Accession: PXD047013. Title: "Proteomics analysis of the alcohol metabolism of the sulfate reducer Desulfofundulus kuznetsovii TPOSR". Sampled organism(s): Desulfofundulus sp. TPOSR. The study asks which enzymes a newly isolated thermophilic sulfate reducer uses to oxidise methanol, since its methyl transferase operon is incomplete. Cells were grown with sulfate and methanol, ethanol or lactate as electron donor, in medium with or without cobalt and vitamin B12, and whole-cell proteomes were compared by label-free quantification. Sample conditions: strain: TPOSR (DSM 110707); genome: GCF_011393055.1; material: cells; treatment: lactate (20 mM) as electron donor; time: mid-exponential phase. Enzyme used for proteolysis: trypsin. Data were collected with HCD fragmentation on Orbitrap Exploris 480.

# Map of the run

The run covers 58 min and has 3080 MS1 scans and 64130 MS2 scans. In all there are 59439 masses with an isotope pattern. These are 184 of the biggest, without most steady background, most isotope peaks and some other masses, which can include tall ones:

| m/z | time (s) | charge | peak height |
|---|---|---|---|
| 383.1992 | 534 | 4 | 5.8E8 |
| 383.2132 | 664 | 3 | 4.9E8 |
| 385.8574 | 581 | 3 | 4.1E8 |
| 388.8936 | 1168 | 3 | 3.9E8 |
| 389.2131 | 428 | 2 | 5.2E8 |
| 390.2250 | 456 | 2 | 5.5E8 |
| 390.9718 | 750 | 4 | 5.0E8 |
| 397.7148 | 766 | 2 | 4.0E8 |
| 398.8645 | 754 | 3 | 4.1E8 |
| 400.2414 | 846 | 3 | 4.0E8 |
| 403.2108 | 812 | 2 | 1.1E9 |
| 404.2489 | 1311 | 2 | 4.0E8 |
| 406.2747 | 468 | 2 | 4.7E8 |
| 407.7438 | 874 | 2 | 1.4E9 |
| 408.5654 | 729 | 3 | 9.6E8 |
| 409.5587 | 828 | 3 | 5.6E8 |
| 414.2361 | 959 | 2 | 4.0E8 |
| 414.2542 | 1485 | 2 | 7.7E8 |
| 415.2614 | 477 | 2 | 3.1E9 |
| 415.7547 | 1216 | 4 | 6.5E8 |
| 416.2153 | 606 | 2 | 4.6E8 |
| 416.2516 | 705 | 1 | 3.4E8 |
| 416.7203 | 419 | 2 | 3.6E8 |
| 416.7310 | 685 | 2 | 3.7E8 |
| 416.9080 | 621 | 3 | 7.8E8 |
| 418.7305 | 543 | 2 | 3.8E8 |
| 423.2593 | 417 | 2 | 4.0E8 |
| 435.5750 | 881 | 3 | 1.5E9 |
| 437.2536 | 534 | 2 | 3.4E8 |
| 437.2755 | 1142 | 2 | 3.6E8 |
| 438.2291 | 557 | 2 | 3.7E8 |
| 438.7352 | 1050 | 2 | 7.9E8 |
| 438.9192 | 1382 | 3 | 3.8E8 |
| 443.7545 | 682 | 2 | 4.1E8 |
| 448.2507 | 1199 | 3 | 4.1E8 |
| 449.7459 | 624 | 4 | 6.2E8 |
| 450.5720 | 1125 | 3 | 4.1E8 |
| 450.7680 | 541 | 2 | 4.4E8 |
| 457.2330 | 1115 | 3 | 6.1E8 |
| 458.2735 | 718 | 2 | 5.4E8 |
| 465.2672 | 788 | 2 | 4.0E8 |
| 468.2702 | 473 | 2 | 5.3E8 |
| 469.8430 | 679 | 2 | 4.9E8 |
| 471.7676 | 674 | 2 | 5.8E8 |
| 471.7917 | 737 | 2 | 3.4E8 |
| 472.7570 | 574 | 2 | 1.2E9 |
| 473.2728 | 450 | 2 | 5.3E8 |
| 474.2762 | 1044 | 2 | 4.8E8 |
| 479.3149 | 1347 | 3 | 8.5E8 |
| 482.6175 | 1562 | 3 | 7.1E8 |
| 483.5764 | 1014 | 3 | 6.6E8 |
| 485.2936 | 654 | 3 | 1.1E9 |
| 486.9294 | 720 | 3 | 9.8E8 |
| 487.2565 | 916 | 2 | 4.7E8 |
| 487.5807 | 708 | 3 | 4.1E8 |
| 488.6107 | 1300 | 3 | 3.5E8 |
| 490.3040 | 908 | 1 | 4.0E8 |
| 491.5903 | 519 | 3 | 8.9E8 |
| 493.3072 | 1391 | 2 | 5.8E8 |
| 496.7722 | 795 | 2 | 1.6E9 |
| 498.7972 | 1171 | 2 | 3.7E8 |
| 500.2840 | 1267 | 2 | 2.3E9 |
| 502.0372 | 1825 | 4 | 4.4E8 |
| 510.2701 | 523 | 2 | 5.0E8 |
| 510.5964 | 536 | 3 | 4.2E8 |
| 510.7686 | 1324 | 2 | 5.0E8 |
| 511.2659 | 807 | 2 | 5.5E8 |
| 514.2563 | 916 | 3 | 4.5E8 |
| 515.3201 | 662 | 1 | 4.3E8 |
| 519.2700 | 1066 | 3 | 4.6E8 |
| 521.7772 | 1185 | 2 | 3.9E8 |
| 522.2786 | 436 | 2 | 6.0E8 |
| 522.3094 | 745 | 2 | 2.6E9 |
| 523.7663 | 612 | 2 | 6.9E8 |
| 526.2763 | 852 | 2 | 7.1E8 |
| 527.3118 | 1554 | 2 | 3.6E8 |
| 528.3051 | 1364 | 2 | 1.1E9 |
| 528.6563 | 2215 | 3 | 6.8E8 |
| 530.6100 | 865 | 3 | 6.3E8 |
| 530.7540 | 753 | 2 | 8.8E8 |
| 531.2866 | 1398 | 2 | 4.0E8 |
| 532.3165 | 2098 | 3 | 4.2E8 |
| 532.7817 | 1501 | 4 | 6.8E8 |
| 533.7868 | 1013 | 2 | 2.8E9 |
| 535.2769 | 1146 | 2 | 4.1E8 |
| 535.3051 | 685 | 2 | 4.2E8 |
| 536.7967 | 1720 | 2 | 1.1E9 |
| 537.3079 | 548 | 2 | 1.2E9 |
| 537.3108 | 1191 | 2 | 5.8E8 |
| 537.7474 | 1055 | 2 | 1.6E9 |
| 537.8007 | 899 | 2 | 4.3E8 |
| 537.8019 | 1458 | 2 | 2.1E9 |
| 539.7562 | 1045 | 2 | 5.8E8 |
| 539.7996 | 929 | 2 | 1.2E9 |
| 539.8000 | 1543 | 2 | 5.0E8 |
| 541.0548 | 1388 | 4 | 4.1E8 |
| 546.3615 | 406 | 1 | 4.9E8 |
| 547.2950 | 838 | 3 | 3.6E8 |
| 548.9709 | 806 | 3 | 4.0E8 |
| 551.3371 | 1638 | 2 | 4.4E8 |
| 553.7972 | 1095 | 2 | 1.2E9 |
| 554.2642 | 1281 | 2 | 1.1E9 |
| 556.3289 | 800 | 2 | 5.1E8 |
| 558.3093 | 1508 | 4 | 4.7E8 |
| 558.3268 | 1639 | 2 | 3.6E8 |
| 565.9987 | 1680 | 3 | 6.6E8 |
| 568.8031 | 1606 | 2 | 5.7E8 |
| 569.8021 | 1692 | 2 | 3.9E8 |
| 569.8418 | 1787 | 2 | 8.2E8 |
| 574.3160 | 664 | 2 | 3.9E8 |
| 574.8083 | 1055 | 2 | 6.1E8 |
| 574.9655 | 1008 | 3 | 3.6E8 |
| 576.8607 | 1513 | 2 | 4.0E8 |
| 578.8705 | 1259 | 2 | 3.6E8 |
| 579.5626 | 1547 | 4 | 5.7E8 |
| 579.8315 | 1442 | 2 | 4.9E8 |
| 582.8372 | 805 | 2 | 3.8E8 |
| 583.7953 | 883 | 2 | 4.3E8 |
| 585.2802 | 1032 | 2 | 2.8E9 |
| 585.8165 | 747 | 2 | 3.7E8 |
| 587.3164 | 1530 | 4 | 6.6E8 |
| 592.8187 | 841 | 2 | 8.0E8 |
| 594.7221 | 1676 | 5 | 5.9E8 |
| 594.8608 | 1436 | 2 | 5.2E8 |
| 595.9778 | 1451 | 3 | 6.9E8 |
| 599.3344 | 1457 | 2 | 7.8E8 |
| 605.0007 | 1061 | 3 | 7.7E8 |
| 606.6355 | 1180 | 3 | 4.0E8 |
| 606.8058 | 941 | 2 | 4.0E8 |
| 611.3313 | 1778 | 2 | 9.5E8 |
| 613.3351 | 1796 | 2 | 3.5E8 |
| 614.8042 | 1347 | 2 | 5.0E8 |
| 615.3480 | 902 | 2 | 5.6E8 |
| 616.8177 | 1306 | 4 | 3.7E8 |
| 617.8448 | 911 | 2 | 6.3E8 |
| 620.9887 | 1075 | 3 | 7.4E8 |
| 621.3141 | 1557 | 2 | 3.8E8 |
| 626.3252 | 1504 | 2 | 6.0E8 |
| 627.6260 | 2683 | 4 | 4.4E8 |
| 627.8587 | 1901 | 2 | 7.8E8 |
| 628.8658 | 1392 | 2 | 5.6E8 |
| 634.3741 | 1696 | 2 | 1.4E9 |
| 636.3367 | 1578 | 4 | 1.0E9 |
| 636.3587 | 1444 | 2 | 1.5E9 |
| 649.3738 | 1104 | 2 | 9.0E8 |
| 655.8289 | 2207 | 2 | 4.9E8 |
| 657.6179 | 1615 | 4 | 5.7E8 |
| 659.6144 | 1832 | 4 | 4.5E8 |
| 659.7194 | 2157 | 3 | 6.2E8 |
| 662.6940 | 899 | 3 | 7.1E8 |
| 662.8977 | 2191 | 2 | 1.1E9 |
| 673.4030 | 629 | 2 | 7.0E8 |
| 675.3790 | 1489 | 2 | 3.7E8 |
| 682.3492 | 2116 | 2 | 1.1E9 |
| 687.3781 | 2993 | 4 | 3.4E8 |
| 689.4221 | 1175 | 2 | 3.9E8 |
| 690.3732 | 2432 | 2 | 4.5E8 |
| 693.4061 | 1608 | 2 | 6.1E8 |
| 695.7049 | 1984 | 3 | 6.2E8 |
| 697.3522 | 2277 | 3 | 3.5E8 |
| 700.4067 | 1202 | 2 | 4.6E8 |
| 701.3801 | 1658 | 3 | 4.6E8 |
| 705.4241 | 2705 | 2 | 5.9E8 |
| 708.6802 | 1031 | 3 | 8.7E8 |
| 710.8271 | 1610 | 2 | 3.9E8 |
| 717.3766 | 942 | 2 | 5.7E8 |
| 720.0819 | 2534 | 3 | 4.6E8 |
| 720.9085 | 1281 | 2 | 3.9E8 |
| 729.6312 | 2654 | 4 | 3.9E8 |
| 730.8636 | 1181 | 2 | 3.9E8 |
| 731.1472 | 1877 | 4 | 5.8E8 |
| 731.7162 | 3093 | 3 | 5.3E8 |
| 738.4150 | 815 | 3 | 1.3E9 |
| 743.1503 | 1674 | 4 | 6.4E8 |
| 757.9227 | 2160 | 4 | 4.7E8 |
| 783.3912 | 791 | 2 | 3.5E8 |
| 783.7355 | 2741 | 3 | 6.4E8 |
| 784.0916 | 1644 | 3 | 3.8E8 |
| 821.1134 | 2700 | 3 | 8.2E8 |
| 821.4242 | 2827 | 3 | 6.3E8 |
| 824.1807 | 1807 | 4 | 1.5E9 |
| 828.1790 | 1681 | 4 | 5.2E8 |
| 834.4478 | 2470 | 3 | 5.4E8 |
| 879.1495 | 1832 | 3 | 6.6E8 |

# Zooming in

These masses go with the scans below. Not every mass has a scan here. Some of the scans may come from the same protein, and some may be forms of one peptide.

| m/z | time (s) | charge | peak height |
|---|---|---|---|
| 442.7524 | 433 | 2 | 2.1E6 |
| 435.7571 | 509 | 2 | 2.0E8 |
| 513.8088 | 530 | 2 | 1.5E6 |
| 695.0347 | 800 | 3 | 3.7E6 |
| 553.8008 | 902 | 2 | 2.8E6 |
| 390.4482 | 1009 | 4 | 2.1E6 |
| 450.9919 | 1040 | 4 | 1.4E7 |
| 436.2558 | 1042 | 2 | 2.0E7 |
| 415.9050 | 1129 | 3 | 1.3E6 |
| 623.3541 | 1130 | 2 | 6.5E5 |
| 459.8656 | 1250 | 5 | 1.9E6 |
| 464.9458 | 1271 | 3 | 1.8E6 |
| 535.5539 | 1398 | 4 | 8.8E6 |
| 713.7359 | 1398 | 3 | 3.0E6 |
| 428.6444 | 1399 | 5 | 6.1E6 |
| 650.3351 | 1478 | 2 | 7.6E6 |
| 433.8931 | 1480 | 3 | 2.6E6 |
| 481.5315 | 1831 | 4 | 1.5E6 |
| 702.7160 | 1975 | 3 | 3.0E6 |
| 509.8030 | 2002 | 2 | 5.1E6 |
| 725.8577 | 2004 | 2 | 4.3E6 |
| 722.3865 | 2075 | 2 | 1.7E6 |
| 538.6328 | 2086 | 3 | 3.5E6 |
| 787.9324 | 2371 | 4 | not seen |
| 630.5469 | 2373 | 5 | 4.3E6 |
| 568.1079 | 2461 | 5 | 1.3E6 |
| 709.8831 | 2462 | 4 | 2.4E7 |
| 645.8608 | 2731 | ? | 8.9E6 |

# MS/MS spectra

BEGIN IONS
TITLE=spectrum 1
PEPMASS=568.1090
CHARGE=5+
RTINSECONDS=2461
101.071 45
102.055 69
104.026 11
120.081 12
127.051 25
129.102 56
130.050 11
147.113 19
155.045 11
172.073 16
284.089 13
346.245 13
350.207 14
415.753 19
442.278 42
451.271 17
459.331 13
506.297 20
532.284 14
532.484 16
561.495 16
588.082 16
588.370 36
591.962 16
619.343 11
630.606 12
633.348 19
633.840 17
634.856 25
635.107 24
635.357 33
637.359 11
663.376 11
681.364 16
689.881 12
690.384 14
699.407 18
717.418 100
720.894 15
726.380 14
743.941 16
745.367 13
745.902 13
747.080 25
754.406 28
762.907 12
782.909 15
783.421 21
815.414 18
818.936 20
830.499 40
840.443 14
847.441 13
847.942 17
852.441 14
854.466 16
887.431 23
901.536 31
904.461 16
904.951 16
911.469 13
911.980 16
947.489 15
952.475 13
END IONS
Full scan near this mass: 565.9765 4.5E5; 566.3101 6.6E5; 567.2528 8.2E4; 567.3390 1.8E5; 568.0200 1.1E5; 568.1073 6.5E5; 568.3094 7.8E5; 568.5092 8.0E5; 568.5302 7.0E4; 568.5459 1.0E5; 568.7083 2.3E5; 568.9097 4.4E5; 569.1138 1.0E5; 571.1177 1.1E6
Putative peptide: NGEGIQHIAFRVENLEQALEELKAK (high, 90%)
Protein: Methylmalonyl-CoA epimerase (SAMN02745219_00418, A0A1M6BJE1, Desulfofundulus thermosubterraneus)
Peaks accounted for: 101.07 [imm Q], 102.06 [imm E], 120.08 [imm F], 129.10 [y1-H2O], 147.11 [y1], 155.05 [b2-NH3], 172.07 [b2], 284.09 [b3-NH3], 346.25 [y3], 350.21 [y6-H2O(2+)], 415.75 [y7(2+)], 451.27 [y8(2+)], 459.33 [y4], 506.30 [y9-H2O(2+)], 588.37 [y5], 663.38 [y17(3+)], 699.41 [y6-H2O], 717.42 [y6], 726.38 [b13(2+)], 830.50 [y7], 901.54 [y8], 904.46 [b16(2+)]

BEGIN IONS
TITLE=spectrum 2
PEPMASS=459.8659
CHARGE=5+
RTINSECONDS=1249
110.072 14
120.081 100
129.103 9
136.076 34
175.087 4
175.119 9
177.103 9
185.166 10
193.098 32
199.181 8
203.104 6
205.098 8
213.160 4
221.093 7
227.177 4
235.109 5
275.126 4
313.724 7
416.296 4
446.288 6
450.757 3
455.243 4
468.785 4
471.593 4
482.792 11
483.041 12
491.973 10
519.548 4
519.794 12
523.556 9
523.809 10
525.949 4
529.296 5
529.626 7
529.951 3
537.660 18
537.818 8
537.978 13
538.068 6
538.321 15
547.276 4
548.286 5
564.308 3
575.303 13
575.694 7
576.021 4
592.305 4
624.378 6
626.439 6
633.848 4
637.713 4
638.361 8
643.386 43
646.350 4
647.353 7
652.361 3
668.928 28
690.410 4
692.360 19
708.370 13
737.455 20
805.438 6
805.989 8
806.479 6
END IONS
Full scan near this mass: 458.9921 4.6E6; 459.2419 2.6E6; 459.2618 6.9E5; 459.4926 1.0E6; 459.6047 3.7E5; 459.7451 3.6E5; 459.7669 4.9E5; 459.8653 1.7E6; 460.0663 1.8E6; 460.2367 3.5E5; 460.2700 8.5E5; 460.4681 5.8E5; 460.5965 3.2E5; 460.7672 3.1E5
Putative peptide: FGYGFIHHPDRLTKPLIKR (very high, 99%)
Protein: Formate dehydrogenase subunit alpha (GFC01_00115, A0A6N7IL58, Desulfofundulus thermobenzoicus)
Peaks accounted for: 110.07 [imm H], 120.08 [imm F], 136.08 [imm Y], 175.12 [y1], 177.10 [a2], 193.10 [internal-GY-CO], 199.18 [internal-LI-CO], 205.10 [b2], 221.09 [internal-GY], 227.18 [internal-LI], 275.13 [internal-HH], 313.72 [y5(2+)], 416.30 [y3], 446.29 [y11(3+)], 455.24 [internal-GFIH], 491.97 [y12(3+)], 537.66 [y13(3+)], 624.38 [y15(3+)], 626.44 [y5], 643.39 [y16(3+)], 668.93 [y11(2+)], 737.46 [y12(2+)], 805.99 [y13(2+)]

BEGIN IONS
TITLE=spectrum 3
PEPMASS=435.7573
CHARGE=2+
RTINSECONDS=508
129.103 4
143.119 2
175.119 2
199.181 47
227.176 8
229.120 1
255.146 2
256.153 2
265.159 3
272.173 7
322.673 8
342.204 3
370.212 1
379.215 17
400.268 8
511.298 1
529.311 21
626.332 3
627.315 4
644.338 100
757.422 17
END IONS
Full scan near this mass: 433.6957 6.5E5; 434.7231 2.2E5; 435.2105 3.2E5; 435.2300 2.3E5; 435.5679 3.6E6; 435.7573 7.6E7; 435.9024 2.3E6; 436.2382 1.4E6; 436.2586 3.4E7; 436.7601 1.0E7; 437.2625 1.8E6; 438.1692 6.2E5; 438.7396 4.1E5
Putative peptide: LIDEKPR (very high, 99%)
Protein: Methylmalonyl-CoA epimerase (SAMN02745219_00418, A0A1M6BJE1, Desulfofundulus thermosubterraneus)
Peaks accounted for: 175.12 [y1], 199.18 [a2], 227.18 [b2], 229.12 [internal-ID], 255.15 [y2-NH3], 256.15 [y4-H2O(2+)], 265.16 [y4(2+)], 272.17 [y2], 322.67 [y5(2+)], 342.20 [b3], 370.21 [y6-H2O(2+)], 379.22 [y6(2+)], 400.27 [y3], 511.30 [y4-H2O], 529.31 [y4], 626.33 [y5-H2O], 627.32 [y5-NH3], 644.34 [y5], 757.42 [y6]

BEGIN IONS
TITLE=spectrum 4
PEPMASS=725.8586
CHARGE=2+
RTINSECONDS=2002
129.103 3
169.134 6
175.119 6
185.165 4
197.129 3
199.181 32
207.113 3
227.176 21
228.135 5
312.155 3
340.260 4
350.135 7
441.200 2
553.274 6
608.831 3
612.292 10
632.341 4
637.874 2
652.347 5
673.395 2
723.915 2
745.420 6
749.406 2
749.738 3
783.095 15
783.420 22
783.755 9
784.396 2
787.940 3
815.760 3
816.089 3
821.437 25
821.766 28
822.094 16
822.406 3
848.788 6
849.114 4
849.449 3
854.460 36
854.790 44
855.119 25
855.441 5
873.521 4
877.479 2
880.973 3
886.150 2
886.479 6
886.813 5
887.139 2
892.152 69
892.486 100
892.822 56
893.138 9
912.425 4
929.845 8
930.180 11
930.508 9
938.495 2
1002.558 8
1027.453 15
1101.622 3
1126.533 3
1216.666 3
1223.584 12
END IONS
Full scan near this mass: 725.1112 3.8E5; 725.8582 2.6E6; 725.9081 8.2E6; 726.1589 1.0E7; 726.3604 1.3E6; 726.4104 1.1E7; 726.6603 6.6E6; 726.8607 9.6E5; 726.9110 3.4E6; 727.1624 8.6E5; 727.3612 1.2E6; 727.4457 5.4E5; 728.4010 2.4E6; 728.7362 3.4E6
Putative peptide: LNPVDEMVASYGR (high, 90%)
Protein: Adenine-specific DNA methylase, contains a Zn-ribbon domain (SAMN02745219_00716, A0A1M6CPJ4, Desulfofundulus thermosubterraneus)
Peaks accounted for: 175.12 [y1], 228.14 [b2], 553.27 [y5], 612.29 [y11(2+)], 652.35 [y6], 912.43 [y8], 1027.45 [y9], 1126.53 [y10], 1223.58 [y11]

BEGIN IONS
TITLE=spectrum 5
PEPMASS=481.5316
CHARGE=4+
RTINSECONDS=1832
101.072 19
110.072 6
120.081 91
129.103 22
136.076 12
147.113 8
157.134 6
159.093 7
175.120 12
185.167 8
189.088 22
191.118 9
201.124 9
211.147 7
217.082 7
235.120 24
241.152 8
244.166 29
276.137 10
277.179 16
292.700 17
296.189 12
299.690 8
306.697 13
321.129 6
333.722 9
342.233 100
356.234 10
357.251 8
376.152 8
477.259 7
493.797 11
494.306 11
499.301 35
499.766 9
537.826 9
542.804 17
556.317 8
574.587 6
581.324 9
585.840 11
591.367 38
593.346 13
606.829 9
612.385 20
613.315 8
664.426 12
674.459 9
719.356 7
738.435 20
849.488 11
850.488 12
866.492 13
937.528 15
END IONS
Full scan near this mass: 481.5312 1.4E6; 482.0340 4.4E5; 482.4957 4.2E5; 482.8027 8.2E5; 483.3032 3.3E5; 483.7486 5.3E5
Putative peptide: RVKDLVGAFAQFPHLPK (very high, 99%)
Protein: DUF499 domain-containing protein (GFC01_12375, A0A6N7ISI3, Desulfofundulus thermobenzoicus)
Peaks accounted for: 101.07 [imm Q], 110.07 [imm H], 120.08 [imm F], 129.10 [y1-H2O], 147.11 [y1], 211.15 [internal-LP], 235.12 [internal-PH], 241.15 [b4-H2O(2+)], 244.17 [y2], 276.14 [internal-QF], 296.19 [y5(2+)], 306.70 [b5(2+)], 356.23 [b6(2+)], 357.25 [y3], 493.80 [b9(2+)], 494.31 [y4], 499.30 [b4], 542.80 [y9(2+)], 591.37 [y5], 593.35 [b11(2+)], 606.83 [y11(2+)], 612.39 [b5], 738.44 [y6], 866.49 [y7], 937.53 [y8]

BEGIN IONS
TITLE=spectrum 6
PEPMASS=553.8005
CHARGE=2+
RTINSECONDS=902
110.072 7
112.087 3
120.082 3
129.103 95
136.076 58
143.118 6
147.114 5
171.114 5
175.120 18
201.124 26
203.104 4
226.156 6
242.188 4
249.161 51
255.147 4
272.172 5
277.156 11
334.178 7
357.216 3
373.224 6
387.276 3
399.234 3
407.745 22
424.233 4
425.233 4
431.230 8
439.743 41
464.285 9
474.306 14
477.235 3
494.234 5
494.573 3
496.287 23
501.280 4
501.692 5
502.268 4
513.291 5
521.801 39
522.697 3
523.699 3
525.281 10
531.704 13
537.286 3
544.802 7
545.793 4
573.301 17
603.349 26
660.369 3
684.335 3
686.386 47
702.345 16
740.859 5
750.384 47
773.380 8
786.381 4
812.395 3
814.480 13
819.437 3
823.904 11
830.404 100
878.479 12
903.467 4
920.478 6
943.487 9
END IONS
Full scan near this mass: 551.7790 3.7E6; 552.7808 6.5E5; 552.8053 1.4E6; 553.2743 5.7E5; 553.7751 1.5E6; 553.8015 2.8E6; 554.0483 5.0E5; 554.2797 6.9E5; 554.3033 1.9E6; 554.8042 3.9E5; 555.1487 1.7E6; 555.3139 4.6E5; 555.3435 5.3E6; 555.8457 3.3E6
Putative peptide: DLKM[Oxidation]ESLVR (very high, 99%)
Protein: Imidazolonepropionase (SAMN02745219_02645, A0A1M6JLM3, Desulfofundulus thermosubterraneus)
Peaks accounted for: 112.09 [imm R-NH3], 175.12 [y1], 201.12 [a2], 357.22 [b3], 387.28 [y3], 407.75 [y7-CH4SO(2+)], 431.23 [y7-NH3(2+)], 439.74 [y7(2+)], 464.29 [y8-CH4SO(2+)], 474.31 [y4], 496.29 [y8(2+)], 521.80 [parent-CH4SO(2+)], 603.35 [y5], 686.39 [y6-CH4SO], 750.38 [y6], 814.48 [y7-CH4SO], 878.48 [y7]

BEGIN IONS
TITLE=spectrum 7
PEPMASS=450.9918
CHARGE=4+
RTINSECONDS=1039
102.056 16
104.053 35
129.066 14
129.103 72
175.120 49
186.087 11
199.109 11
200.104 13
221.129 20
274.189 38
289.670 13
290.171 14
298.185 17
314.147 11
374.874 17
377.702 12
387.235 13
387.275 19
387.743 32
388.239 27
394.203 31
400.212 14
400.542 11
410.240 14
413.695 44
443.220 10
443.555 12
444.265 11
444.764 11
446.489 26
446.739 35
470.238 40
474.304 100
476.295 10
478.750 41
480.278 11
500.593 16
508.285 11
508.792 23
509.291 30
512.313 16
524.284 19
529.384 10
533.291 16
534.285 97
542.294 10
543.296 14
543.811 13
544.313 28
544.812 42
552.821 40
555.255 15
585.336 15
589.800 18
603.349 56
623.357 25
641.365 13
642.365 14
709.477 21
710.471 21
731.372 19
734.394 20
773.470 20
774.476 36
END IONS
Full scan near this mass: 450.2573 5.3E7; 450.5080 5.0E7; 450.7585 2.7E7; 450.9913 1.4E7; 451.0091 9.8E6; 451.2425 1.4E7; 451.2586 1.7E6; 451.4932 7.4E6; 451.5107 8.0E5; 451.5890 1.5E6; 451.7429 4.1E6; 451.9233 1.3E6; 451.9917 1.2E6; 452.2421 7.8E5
Against scan 6, this peptide measures about 694.35 Da heavier. The peaks in common include scan 6's y1, y3, y4 and y5.
Putative peptide: GERPDRDLKMESLVR (very high, 99%)
Protein: Imidazolonepropionase (SAMN02745219_02645, A0A1M6JLM3, Desulfofundulus thermosubterraneus)
Peaks accounted for: 102.06 [imm E], 104.05 [imm M], 175.12 [y1], 274.19 [y2], 387.28 [y3], 413.70 [b7(2+)], 443.22 [b11(3+)], 443.56 [b11(3+) M+1], 446.49 [parent-H2O(4+)], 446.74 [parent-NH3(4+)], 470.24 [b8(2+)], 474.30 [y4], 534.29 [b9(2+)], 555.26 [b5], 585.34 [y5-H2O], 603.35 [y5], 734.39 [y6]

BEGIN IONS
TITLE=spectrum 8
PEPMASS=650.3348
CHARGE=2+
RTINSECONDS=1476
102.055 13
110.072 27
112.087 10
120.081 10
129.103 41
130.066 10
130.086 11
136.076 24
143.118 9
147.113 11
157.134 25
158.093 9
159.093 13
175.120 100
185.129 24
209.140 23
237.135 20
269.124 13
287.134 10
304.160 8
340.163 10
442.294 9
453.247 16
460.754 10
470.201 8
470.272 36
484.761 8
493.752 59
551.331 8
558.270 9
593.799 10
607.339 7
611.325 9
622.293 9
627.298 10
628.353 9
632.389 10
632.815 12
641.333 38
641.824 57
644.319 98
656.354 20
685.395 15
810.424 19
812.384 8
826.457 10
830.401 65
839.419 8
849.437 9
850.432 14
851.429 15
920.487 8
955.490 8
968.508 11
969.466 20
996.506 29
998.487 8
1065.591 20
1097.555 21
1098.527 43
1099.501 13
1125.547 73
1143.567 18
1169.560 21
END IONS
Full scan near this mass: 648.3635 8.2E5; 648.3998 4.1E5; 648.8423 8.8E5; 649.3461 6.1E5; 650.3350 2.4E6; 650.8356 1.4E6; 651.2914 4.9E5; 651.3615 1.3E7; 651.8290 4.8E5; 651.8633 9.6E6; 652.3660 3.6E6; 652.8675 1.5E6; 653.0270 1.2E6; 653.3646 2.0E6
Putative peptide: LAERWPGWER (very high, 99%)
Protein: Adenine-specific DNA methylase, contains a Zn-ribbon domain (SAMN02745219_00716, A0A1M6CPJ4, Desulfofundulus thermosubterraneus)
Peaks accounted for: 102.06 [imm E], 112.09 [imm R-NH3], 157.13 [a2], 158.09 [y1-NH3], 159.09 [imm W], 175.12 [y1], 185.13 [b2], 287.13 [y2-NH3], 304.16 [y2], 453.25 [b4-NH3], 470.20 [internal-PGWE], 470.27 [b4], 493.75 [y7(2+)], 558.27 [y8(2+)], 593.80 [y9(2+)], 627.30 [y5-NH3], 628.35 [a5], 641.33 [parent-H2O(2+)], 641.82 [parent-NH3(2+)], 644.32 [y5], 656.35 [b5], 810.42 [b7], 812.38 [y6-H2O], 830.40 [y6], 968.51 [a8], 969.47 [y7-NH3], 996.51 [b8], 1097.56 [a9], 1098.53 [y8-NH3], 1125.55 [b9], 1169.56 [y9-NH3]

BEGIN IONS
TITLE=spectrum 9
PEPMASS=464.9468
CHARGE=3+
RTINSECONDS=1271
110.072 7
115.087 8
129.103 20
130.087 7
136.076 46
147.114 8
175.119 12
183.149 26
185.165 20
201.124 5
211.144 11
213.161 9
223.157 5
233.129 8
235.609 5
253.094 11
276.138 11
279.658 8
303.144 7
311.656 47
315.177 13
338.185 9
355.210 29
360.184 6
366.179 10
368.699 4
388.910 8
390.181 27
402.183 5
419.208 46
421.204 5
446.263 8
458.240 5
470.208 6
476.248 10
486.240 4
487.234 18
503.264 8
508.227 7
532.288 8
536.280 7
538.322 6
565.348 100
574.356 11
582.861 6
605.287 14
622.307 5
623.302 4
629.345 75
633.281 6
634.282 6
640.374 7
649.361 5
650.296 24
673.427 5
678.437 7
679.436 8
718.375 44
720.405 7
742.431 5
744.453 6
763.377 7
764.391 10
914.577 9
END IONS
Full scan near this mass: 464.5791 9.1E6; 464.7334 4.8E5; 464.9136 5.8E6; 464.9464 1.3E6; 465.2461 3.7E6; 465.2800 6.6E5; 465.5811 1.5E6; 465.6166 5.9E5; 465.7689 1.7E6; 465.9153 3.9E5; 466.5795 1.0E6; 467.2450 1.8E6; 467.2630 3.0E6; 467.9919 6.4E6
Putative peptide: IDHIGIAVKDLAK (high, 90%)
Protein: Methylmalonyl-CoA epimerase (SAMN02745219_00418, A0A1M6BJE1, Desulfofundulus thermosubterraneus)
Peaks accounted for: 110.07 [imm H], 129.10 [y1-H2O], 130.09 [y1-NH3], 147.11 [y1], 201.12 [a2], 338.19 [a3], 366.18 [b3], 388.91 [y11(3+)], 446.26 [y4], 536.28 [b5], 574.36 [y5], 582.86 [y11(2+)], 640.37 [y12(2+)], 649.36 [b6], 673.43 [y6], 720.41 [b7], 914.58 [y9]
Probable second peptide in the scan: M[Oxidation]KNPYLPLPM[Oxidation]R [z=3] - 175.12 [y1], 276.14 [b2], 390.18 [b3], 419.21 [y3], 487.23 [b4], 629.35 [y5], 650.30 [b5], 742.43 [y6]

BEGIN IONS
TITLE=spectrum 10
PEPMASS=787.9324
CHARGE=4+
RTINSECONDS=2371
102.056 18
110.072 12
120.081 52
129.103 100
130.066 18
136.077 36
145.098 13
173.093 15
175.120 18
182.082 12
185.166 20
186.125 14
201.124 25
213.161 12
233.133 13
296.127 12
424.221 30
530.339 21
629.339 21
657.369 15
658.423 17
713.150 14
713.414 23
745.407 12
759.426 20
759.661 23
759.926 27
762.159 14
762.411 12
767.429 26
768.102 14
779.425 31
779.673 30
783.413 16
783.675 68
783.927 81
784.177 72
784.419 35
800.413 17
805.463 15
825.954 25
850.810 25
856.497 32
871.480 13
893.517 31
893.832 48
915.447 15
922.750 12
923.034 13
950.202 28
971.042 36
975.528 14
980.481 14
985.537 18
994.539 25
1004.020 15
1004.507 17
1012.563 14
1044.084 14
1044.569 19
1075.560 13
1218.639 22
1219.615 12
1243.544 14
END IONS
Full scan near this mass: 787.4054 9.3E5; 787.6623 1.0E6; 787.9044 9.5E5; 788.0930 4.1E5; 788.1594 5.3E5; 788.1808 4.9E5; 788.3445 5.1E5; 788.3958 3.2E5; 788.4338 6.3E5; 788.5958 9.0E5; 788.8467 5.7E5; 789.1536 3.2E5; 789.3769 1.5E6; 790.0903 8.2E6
Putative peptide: NGEGIQHIAFRVENLEQALEELKAKGVR (high, 90%)
Protein: Methylmalonyl-CoA epimerase (SAMN02745219_00418, A0A1M6BJE1, Desulfofundulus thermosubterraneus)
Peaks accounted for: 102.06 [imm E], 110.07 [imm H], 120.08 [imm F], 175.12 [y1], 530.34 [y5], 658.42 [y6], 767.43 [y20(3+)], 783.41 [parent-H2O(4+)], 783.68 [parent-NH3(4+)], 783.93 [parent-NH3(4+) M+1], 784.18 [parent-NH3(4+) M+2], 850.81 [y22(3+)], 950.20 [y25(3+)], 1004.02 [b18(2+)], 1012.56 [y9-NH3]

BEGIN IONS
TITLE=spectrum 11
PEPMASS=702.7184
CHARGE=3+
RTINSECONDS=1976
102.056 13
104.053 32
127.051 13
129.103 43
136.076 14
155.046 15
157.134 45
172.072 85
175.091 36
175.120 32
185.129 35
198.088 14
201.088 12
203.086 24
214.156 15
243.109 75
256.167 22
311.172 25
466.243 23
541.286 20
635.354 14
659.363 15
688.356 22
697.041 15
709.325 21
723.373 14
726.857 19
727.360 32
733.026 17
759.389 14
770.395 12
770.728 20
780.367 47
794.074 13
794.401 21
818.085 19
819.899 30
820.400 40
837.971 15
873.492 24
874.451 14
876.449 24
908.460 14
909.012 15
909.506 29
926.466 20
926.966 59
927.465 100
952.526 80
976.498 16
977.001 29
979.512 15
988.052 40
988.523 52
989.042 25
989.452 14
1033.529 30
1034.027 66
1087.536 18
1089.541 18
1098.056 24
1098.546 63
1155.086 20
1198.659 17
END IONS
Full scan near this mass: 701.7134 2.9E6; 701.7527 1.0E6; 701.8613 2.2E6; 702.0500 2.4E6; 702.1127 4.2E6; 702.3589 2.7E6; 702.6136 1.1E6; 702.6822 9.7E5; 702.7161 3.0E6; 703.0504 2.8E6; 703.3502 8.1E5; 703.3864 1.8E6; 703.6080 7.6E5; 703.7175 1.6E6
Putative peptide: MASAALLREALAKAQDYQR (high, 90%)
Protein: Imidazolonepropionase (SAMN02745219_02645, A0A1M6JLM3, Desulfofundulus thermosubterraneus)
Peaks accounted for: 102.06 [imm E], 104.05 [imm M], 136.08 [imm Y], 175.09 [a2], 175.12 [y1], 203.09 [b2], 256.17 [internal-AAL], 466.24 [y3], 635.35 [y17(3+)], 697.04 [parent-NH3(3+)], 709.33 [y5], 780.37 [y6], 837.97 [y14(2+)], 873.49 [y15(2+)], 908.46 [y7], 909.01 [y16(2+)], 909.51 [y16(2+) M+1], 952.53 [y17(2+)], 988.05 [y18(2+)], 1198.66 [b12]

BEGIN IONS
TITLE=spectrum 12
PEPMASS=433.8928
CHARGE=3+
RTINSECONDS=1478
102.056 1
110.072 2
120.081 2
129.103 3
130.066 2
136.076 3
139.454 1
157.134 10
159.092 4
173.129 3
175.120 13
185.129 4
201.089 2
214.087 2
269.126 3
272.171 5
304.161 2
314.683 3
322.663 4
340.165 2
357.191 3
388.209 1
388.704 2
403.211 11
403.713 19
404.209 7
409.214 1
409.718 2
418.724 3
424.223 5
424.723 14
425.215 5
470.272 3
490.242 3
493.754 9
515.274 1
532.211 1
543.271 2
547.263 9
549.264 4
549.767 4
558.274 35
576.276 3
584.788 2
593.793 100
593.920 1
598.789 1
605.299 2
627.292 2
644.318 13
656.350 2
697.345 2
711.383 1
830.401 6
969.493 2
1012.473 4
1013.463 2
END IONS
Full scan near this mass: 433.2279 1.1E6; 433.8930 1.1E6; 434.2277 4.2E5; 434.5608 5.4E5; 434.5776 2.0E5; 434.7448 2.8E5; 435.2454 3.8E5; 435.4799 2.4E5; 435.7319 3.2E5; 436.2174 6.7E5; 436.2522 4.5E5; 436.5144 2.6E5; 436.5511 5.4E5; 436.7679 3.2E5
Same neutral mass as scan 8, at another charge and at about the same time. Shared peaks include scan 8's b5, y1, y2, y5, y6, y7(2+), y8(2+) and y9(2+).
Putative peptide: LAERWPGWER (very high, 99%)
Protein: Adenine-specific DNA methylase, contains a Zn-ribbon domain (SAMN02745219_00716, A0A1M6CPJ4, Desulfofundulus thermosubterraneus)
Peaks accounted for: 102.06 [imm E], 157.13 [a2], 159.09 [imm W], 175.12 [y1], 185.13 [b2], 201.09 [internal-AE], 304.16 [y2], 322.66 [y5(2+)], 357.19 [internal-AER], 470.27 [b4], 490.24 [y3], 493.75 [y7(2+)], 543.27 [internal-AERW], 547.26 [y4], 549.26 [y8-H2O(2+)], 549.77 [y8-NH3(2+)], 558.27 [y8(2+)], 584.79 [y9-H2O(2+)], 593.79 [y9(2+)], 627.29 [y5-NH3], 644.32 [y5], 656.35 [b5], 830.40 [y6]

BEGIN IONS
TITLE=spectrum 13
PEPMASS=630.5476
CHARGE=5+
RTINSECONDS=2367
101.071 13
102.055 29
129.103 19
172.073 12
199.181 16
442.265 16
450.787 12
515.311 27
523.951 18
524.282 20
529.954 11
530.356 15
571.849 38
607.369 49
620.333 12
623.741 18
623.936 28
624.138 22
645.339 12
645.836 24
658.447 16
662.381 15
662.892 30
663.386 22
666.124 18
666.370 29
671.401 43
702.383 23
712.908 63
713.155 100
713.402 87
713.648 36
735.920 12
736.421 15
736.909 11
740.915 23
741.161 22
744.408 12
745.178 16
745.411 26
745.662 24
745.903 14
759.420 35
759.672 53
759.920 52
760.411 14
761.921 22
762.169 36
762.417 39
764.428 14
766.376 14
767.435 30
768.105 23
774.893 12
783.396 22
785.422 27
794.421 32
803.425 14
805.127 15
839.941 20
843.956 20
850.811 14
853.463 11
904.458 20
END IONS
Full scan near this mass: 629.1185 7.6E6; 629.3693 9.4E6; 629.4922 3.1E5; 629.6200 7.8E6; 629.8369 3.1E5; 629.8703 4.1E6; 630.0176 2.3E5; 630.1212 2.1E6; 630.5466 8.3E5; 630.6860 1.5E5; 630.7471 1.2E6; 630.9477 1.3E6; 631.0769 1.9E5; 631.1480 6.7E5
Against scan 1, the neutral mass is about 312.19 Da heavier. The peaks in common include that scan's b2 and b16(2+). Shifted by that mass, divided by the ion's charge: that scan's y3 to 658.45 (y6 here), y7(2+) to 571.85 (y10(2+) here), y8(2+) to 607.37 (y11(2+) here), y17(3+) to 767.44 (y20(3+) here).
Putative peptide: NGEGIQHIAFRVENLEQALEELKAKGVR (high, 90%)
Protein: Methylmalonyl-CoA epimerase (SAMN02745219_00418, A0A1M6BJE1, Desulfofundulus thermosubterraneus)
Peaks accounted for: 101.07 [imm Q], 102.06 [imm E], 172.07 [b2], 442.27 [y8-NH3(2+)], 450.79 [y8(2+)], 515.31 [y9(2+)], 571.85 [y10(2+)], 607.37 [y11(2+)], 658.45 [y6], 662.38 [y12-H2O(2+)], 662.89 [y12-NH3(2+)], 671.40 [y12(2+)], 735.92 [y13(2+)], 736.42 [y13(2+) M+1], 767.44 [y20(3+)], 774.89 [b14-NH3(2+)], 783.40 [b14(2+)], 805.13 [y21(3+)], 839.94 [b15(2+)], 850.81 [y22(3+)], 904.46 [b16(2+)]

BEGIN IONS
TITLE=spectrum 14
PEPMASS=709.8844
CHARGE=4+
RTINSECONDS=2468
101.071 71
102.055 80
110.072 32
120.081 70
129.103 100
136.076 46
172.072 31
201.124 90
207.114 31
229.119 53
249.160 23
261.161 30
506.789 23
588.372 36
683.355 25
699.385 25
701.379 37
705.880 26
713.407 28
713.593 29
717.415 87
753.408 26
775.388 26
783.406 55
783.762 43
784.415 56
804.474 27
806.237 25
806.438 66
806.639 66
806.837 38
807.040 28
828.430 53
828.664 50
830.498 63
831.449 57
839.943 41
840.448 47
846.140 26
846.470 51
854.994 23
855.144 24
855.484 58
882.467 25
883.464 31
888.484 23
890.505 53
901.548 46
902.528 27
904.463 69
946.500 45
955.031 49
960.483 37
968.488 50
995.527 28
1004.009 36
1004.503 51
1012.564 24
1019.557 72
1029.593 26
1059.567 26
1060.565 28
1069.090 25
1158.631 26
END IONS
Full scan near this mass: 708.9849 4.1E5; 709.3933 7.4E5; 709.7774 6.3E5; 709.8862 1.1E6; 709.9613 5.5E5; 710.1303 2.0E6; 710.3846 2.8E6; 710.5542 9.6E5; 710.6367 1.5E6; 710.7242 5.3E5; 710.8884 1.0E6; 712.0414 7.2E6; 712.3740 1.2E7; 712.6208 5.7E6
The same neutral mass as scan 1, at another charge and at about the same time. The peaks in common include that scan's b2, b16(2+), y5, y6, y7 and y8.
Putative peptide: NGEGIQHIAFRVENLEQALEELKAK (high, 90%)
Protein: Methylmalonyl-CoA epimerase (SAMN02745219_00418, A0A1M6BJE1, Desulfofundulus thermosubterraneus)
Peaks accounted for: 101.07 [imm Q], 102.06 [imm E], 110.07 [imm H], 120.08 [imm F], 129.10 [y1-H2O], 172.07 [b2], 201.12 [y2-NH3], 506.79 [y9-NH3(2+)], 588.37 [y5], 717.42 [y6], 783.41 [b14(2+)], 830.50 [y7], 839.94 [b15(2+)], 840.45 [b15(2+) M+1], 846.14 [y22(3+)], 846.47 [y22(3+) M+1], 901.55 [y8], 904.46 [b16(2+)], 968.49 [b17(2+)], 1004.01 [b18(2+)], 1004.50 [b18(2+) M+1], 1012.56 [y9-NH3], 1029.59 [y9], 1060.57 [b19(2+)], 1158.63 [y10]

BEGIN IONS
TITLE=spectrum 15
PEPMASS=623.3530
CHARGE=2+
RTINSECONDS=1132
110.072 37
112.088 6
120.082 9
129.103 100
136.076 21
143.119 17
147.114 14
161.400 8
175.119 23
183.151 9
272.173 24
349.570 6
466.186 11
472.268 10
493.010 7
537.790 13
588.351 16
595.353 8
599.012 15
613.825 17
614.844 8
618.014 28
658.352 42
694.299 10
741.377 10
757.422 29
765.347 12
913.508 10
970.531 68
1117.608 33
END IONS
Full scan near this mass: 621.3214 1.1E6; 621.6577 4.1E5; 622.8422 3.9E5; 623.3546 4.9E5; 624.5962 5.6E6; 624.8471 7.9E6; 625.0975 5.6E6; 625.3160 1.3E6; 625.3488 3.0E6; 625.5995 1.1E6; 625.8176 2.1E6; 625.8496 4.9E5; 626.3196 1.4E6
Putative peptide: KFGGVVPEVASR (very high, 99%)
Protein: tRNA N6-adenosine threonylcarbamoyltransferase (tsaD, A0A6N7ILW0, Desulfofundulus thermobenzoicus)
Peaks accounted for: 112.09 [imm R-NH3], 120.08 [imm F], 175.12 [y1], 588.35 [b6], 614.84 [parent-NH3(2+)], 658.35 [y6], 757.42 [y7], 913.51 [b9], 970.53 [y10], 1117.61 [y11]

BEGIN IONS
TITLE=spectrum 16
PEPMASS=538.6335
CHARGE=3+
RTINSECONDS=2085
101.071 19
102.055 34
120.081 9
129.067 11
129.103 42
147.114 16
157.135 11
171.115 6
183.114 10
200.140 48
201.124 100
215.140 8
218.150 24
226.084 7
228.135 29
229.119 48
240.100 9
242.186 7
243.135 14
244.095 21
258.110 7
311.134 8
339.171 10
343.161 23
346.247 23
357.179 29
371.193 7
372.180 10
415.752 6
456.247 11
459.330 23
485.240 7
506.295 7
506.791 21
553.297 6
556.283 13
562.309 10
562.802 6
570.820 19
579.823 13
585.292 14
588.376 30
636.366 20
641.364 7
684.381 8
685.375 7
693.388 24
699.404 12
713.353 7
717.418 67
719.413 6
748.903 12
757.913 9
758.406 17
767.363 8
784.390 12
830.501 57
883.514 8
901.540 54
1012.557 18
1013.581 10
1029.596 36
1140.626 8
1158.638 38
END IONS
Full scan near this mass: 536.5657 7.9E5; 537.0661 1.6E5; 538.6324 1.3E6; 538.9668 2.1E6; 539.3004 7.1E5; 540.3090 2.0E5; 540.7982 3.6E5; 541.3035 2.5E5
Relative to scan 14, the neutral mass is about 1222.63 Da lighter. The peaks in common include that scan's y5, y6, y7, y8, y9 and y10.
Putative peptide: VENLEQALEELKAK (very high, 99%)
Protein: Methylmalonyl-CoA epimerase (SAMN02745219_00418, A0A1M6BJE1, Desulfofundulus thermosubterraneus)
Peaks accounted for: 101.07 [imm Q], 102.06 [imm E], 129.10 [y1-H2O], 147.11 [y1], 200.14 [y2-H2O], 201.12 [a2], 215.14 [internal-LE-CO], 218.15 [y2], 226.08 [internal-EN-H2O], 228.14 [internal-NL], 229.12 [b2], 240.10 [internal-EQ-H2O], 242.19 [internal-LK], 243.14 [internal-LE], 244.10 [internal-EN], 258.11 [internal-EQ], 343.16 [b3], 346.25 [y3], 357.18 [internal-ENL], 371.19 [internal-LEQ], 372.18 [internal-LEE], 415.75 [y7(2+)], 456.25 [b4], 459.33 [y4], 485.24 [internal-NLEQ], 506.30 [y9-H2O(2+)], 506.79 [y9-NH3(2+)], 570.82 [y10-H2O(2+)], 579.82 [y10(2+)], 585.29 [b5], 588.38 [y5], 636.37 [y11(2+)], 684.38 [y12-H2O(2+)], 693.39 [y12(2+)], 699.40 [y6-H2O], 713.35 [b6], 717.42 [y6], 748.90 [y13-H2O(2+)], 757.91 [y13(2+)], 767.36 [b7-NH3], 784.39 [b7], 830.50 [y7], 901.54 [y8], 1029.60 [y9], 1140.63 [y10-H2O], 1158.64 [y10]

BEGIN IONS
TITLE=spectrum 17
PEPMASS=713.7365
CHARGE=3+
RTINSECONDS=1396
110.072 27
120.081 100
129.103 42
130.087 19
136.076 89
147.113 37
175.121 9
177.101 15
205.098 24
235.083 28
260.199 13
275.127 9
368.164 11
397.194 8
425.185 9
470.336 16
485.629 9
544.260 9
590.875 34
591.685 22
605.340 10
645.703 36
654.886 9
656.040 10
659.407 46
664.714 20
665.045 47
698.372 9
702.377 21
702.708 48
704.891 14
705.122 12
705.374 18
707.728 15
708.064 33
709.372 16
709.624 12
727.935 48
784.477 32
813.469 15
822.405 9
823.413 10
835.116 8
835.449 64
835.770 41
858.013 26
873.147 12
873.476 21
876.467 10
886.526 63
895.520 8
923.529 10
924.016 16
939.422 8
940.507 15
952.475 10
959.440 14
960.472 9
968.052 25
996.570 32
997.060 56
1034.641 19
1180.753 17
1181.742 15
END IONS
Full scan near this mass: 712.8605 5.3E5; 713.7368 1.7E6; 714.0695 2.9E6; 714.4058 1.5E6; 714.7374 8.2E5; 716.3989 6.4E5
Compared with scan 2, the neutral mass is about 156.11 Da lighter. Shared peaks include that scan's b2. Shifted by that mass, divided by the ion's charge: scan 2's y3 to 260.20 (y2 here), y5 to 470.34 (y4 here), y11(2+) to 590.88 (y10(2+) here), y12(2+) to 659.41 (y11(2+) here), y13(2+) to 727.94 (y12(2+) here).
Putative peptide: FGYGFIHHPDRLTKPLIK (very high, 99%)
Protein: Formate dehydrogenase subunit alpha (GFC01_00115, A0A6N7IL58, Desulfofundulus thermobenzoicus)
Peaks accounted for: 110.07 [imm H], 120.08 [imm F], 129.10 [y1-H2O], 130.09 [y1-NH3], 136.08 [imm Y], 147.11 [y1], 177.10 [a2], 205.10 [b2], 260.20 [y2], 275.13 [internal-HH], 368.16 [b3], 425.19 [b4], 470.34 [y4], 590.88 [y10(2+)], 645.70 [y16(3+)], 659.41 [y11(2+)], 664.71 [y17(3+)], 707.73 [parent-H2O(3+)], 708.06 [parent-NH3(3+)], 727.94 [y12(2+)], 784.48 [y13(2+)], 822.41 [b7], 835.45 [b14(2+)], 858.01 [y14(2+)], 886.53 [y15(2+)], 940.51 [b16(2+)], 959.44 [b8], 968.05 [y16(2+)], 996.57 [y17(2+)], 997.06 [b17(2+)], 1180.75 [y10]

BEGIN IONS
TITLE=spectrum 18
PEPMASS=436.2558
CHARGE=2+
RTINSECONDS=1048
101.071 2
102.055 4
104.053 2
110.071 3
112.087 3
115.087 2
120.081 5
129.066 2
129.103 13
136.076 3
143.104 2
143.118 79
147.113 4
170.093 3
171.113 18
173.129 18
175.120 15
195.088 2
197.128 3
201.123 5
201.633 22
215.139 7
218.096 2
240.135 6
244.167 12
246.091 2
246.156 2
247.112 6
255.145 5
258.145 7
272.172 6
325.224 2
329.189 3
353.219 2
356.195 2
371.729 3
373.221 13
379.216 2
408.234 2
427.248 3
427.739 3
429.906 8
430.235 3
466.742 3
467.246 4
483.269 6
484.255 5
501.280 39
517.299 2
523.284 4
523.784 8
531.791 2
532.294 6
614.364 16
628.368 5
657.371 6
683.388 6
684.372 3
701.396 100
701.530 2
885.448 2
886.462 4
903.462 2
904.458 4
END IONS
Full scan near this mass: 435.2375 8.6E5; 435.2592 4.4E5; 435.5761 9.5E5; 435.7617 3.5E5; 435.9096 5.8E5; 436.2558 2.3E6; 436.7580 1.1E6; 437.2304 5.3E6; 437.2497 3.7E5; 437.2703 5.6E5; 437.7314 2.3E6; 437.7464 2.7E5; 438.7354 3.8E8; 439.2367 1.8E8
Putative peptide: GISLQTPR (very high, 99%)
Protein: Imidazolonepropionase (SAMN02745219_02645, A0A1M6JLM3, Desulfofundulus thermosubterraneus)
Peaks accounted for: 101.07 [imm Q], 112.09 [imm R-NH3], 143.12 [a2], 171.11 [b2], 173.13 [internal-IS-CO], 175.12 [y1], 201.12 [internal-IS], 240.14 [b3-H2O], 255.15 [y2-NH3], 258.15 [b3], 272.17 [y2], 353.22 [b4-H2O], 356.20 [y3-NH3], 373.22 [y3], 427.25 [parent-H2O(2+)], 427.74 [parent-NH3(2+)], 483.27 [y4-H2O], 484.26 [y4-NH3], 501.28 [y4], 614.36 [y5], 683.39 [y6-H2O], 684.37 [y6-NH3], 701.40 [y6]

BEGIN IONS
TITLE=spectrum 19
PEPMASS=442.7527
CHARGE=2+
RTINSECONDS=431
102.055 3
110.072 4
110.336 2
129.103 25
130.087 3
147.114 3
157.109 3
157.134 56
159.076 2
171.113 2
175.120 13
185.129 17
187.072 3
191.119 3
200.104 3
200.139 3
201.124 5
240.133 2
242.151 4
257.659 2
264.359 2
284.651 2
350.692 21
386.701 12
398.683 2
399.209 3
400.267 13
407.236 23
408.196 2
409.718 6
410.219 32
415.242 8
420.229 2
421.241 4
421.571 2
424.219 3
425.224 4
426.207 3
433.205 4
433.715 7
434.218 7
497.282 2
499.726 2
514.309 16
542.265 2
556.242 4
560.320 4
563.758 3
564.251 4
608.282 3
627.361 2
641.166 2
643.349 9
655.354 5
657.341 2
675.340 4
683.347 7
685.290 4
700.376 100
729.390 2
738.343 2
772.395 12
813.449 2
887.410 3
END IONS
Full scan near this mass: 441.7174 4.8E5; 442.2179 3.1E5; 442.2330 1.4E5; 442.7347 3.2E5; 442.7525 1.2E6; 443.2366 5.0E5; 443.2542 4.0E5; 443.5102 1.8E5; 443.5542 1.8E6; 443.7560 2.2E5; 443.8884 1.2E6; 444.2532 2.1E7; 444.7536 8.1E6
Putative peptide: ALGENPKR (very high, 99%)
Protein: Imidazolonepropionase (SAMN02745219_02645, A0A1M6JLM3, Desulfofundulus thermosubterraneus)
Peaks accounted for: 102.06 [imm E], 157.11 [y1-H2O], 157.13 [a2], 159.08 [internal-GE-CO], 171.11 [internal-LG], 175.12 [y1], 185.13 [b2], 187.07 [internal-GE], 242.15 [b3], 257.66 [y4(2+)], 350.69 [y6(2+)], 400.27 [y3], 407.24 [y7(2+)], 497.28 [y4-NH3], 514.31 [y4], 643.35 [y5], 683.35 [y6-NH3], 700.38 [y6]

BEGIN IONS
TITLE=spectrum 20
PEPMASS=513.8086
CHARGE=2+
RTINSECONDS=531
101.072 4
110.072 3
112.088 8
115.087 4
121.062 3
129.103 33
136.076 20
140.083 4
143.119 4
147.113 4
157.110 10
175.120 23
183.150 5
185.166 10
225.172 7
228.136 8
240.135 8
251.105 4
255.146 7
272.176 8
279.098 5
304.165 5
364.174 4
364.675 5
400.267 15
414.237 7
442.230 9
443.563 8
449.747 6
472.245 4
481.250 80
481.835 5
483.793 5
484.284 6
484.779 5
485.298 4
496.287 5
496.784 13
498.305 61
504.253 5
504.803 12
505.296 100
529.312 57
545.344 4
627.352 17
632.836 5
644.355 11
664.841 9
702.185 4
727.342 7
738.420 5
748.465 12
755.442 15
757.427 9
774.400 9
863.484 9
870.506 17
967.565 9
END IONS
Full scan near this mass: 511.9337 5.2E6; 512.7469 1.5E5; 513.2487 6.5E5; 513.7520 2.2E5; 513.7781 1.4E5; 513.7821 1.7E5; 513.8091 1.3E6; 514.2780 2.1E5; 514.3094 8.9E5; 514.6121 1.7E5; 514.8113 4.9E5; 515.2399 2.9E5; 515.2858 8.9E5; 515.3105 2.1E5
Against scan 3, the neutral mass is about 156.10 Da heavier. Shared peaks include that scan's y1, y2, y3, y4 and y6. Moved by the same mass: scan 3's b3 to 498.31 (b4 here).
Putative peptide: RLIDEKPR (very high, 99%)
Protein: Methylmalonyl-CoA epimerase (SAMN02745219_00418, A0A1M6BJE1, Desulfofundulus thermosubterraneus)
Peaks accounted for: 112.09 [imm R-NH3], 157.11 [y1-H2O], 175.12 [y1], 255.15 [y2-NH3], 272.18 [y2], 400.27 [y3], 498.31 [b4], 504.80 [parent-H2O(2+)], 505.30 [parent-NH3(2+)], 529.31 [y4], 627.35 [b5], 738.42 [b6-NH3], 755.44 [b6], 757.43 [y6], 870.51 [y7]

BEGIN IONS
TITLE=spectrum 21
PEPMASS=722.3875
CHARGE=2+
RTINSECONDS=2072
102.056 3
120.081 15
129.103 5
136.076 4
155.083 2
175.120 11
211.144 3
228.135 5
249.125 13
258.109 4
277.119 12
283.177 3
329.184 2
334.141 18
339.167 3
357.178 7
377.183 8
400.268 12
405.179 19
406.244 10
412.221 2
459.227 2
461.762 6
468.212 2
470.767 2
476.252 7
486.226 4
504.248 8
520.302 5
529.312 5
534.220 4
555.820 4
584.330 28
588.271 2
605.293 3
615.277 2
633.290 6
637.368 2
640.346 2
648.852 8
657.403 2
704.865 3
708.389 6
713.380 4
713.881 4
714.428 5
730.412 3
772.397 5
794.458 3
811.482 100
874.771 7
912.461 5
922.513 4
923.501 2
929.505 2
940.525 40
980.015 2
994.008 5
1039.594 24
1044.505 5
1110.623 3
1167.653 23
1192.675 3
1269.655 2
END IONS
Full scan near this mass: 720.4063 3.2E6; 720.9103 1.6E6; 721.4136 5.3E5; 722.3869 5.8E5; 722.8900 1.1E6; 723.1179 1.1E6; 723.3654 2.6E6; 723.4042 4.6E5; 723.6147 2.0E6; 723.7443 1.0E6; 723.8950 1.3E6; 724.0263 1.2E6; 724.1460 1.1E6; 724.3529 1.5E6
Putative peptide: unknown

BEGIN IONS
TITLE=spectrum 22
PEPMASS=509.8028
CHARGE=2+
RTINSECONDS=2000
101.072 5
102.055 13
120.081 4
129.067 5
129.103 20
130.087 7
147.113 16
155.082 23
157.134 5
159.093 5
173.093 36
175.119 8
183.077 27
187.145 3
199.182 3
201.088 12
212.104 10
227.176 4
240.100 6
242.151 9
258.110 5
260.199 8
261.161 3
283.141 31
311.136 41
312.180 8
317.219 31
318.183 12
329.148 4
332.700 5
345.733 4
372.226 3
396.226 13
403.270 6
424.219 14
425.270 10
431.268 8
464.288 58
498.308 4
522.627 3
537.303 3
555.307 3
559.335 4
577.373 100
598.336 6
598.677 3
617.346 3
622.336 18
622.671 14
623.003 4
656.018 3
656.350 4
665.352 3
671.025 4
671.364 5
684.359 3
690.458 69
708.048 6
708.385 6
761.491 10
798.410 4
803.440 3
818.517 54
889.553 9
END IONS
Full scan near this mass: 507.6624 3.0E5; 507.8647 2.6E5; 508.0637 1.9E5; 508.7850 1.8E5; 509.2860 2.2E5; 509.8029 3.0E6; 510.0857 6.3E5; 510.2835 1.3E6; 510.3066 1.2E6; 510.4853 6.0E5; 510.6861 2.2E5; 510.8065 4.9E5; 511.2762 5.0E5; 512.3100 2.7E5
Putative peptide: EAGAILFGLK (very high, 99%)
Protein: Adenine-specific DNA methylase, contains a Zn-ribbon domain (SAMN02745219_00716, A0A1M6CPJ4, Desulfofundulus thermosubterraneus)
Peaks accounted for: 101.07 [internal-AG-CO], 102.06 [a1], 120.08 [imm F], 129.07 [internal-AG], 129.10 [y1-H2O], 130.09 [y1-NH3], 147.11 [y1], 173.09 [a2], 183.08 [b2-H2O], 199.18 [internal-IL-CO], 201.09 [b2], 227.18 [internal-IL], 240.10 [b3-H2O], 242.15 [internal-GAI], 258.11 [b3], 260.20 [y2], 261.16 [internal-LF], 311.14 [b4-H2O], 317.22 [y3], 318.18 [internal-LFG], 329.15 [b4], 345.73 [y6(2+)], 424.22 [b5-H2O], 431.27 [internal-ILFG], 464.29 [y4], 537.30 [b6-H2O], 577.37 [y5], 690.46 [y6], 761.49 [y7], 818.52 [y8], 889.55 [y9]

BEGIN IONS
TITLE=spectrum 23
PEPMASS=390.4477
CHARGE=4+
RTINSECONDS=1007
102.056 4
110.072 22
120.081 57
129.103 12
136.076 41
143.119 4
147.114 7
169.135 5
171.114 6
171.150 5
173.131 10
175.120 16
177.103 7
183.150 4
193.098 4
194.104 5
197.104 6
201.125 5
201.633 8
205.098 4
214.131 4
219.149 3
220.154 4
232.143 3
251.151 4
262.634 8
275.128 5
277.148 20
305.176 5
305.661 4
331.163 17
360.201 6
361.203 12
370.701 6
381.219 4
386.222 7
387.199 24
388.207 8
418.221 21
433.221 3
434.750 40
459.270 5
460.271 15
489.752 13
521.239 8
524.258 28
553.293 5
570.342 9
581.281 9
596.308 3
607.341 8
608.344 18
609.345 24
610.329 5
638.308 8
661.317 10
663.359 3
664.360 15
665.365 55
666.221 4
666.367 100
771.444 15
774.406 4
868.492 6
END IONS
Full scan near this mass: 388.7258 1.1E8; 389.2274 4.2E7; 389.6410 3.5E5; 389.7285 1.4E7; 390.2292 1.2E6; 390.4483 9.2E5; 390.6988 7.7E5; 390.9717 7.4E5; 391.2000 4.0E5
Putative peptide: GRFGYGFIHHPDR (very high, 99%)
Protein: Formate dehydrogenase subunit alpha (GFC01_00115, A0A6N7IL58, Desulfofundulus thermobenzoicus)
Peaks accounted for: 110.07 [imm H], 120.08 [imm F], 136.08 [imm Y], 175.12 [y1], 194.10 [y3(2+)], 197.10 [b2-NH3], 214.13 [b2], 262.63 [y4(2+)], 331.16 [y5(2+)], 361.20 [b3], 387.20 [y3], 418.22 [b4], 489.75 [y8(2+)], 524.26 [y4], 553.29 [a5], 581.28 [b5], 638.31 [b6], 661.32 [y5], 774.41 [y6]

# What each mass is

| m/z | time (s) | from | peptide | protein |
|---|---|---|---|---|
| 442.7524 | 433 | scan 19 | ALGENPKR | Imidazolonepropionase (A0A1M6JLM3) |
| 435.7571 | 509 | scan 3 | LIDEKPR | Methylmalonyl-CoA epimerase (A0A1M6BJE1) |
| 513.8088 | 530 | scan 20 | RLIDEKPR | Methylmalonyl-CoA epimerase (A0A1M6BJE1) |
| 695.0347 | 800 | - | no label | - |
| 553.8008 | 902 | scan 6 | DLKM[Oxidation]ESLVR | Imidazolonepropionase (A0A1M6JLM3) |
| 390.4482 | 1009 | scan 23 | GRFGYGFIHHPDR | Formate dehydrogenase subunit alpha (A0A6N7IL58) |
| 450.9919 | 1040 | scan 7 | GERPDRDLKMESLVR | Imidazolonepropionase (A0A1M6JLM3) |
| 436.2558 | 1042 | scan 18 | GISLQTPR | Imidazolonepropionase (A0A1M6JLM3) |
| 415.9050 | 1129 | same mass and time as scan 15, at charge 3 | KFGGVVPEVASR | tsaD |
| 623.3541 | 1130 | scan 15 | KFGGVVPEVASR | tsaD |
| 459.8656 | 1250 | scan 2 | FGYGFIHHPDRLTKPLIKR | Formate dehydrogenase subunit alpha (A0A6N7IL58) |
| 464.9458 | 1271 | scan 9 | IDHIGIAVKDLAK | Methylmalonyl-CoA epimerase (A0A1M6BJE1) |
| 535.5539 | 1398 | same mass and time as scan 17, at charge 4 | FGYGFIHHPDRLTKPLIK | Formate dehydrogenase subunit alpha (A0A6N7IL58) |
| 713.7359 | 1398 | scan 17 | FGYGFIHHPDRLTKPLIK | Formate dehydrogenase subunit alpha (A0A6N7IL58) |
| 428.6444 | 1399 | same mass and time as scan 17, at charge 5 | FGYGFIHHPDRLTKPLIK | Formate dehydrogenase subunit alpha (A0A6N7IL58) |
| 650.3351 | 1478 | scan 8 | LAERWPGWER | Adenine-specific DNA methylase, contains a Zn-ribbon domain (A0A1M6CPJ4) |
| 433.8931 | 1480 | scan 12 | LAERWPGWER | Adenine-specific DNA methylase, contains a Zn-ribbon domain (A0A1M6CPJ4) |
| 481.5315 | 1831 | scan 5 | RVKDLVGAFAQFPHLPK | DUF499 domain-containing protein (A0A6N7ISI3) |
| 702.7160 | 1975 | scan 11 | MASAALLREALAKAQDYQR | Imidazolonepropionase (A0A1M6JLM3) |
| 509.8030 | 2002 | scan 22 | EAGAILFGLK | Adenine-specific DNA methylase, contains a Zn-ribbon domain (A0A1M6CPJ4) |
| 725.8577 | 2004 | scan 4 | LNPVDEMVASYGR | Adenine-specific DNA methylase, contains a Zn-ribbon domain (A0A1M6CPJ4) |
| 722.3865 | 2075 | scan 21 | no label | - |
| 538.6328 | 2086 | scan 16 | VENLEQALEELKAK | Methylmalonyl-CoA epimerase (A0A1M6BJE1) |
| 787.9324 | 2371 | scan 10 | NGEGIQHIAFRVENLEQALEELKAKGVR | Methylmalonyl-CoA epimerase (A0A1M6BJE1) |
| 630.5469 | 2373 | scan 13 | NGEGIQHIAFRVENLEQALEELKAKGVR | Methylmalonyl-CoA epimerase (A0A1M6BJE1) |
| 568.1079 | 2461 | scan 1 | NGEGIQHIAFRVENLEQALEELKAK | Methylmalonyl-CoA epimerase (A0A1M6BJE1) |
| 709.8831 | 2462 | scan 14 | NGEGIQHIAFRVENLEQALEELKAK | Methylmalonyl-CoA epimerase (A0A1M6BJE1) |
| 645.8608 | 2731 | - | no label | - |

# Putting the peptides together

- Scans 1, 3, 9, 10, 13, 14, 16 and 20: 6 peptides of Methylmalonyl-CoA epimerase (SAMN02745219_00418, A0A1M6BJE1, Desulfofundulus thermosubterraneus). These scans cover residues 7-19 and 74-108 of its 136 residues.
- Scans 2, 17 and 23: 3 peptides of Formate dehydrogenase subunit alpha (GFC01_00115, A0A6N7IL58, Desulfofundulus thermobenzoicus). These scans cover residues 264-284 of its 895 residues.
- Scans 4, 8, 12 and 22: 3 peptides of Adenine-specific DNA methylase, contains a Zn-ribbon domain (SAMN02745219_00716, A0A1M6CPJ4, Desulfofundulus thermosubterraneus). These scans cover residues 493-502, 854-866 and 1068-1077 of its 1077 residues.
- Scans 6, 7, 11, 18 and 19: 5 peptides of Imidazolonepropionase (SAMN02745219_02645, A0A1M6JLM3, Desulfofundulus thermosubterraneus). These scans cover residues 150-157, 170-188, 198-212 and 282-289 of its 388 residues.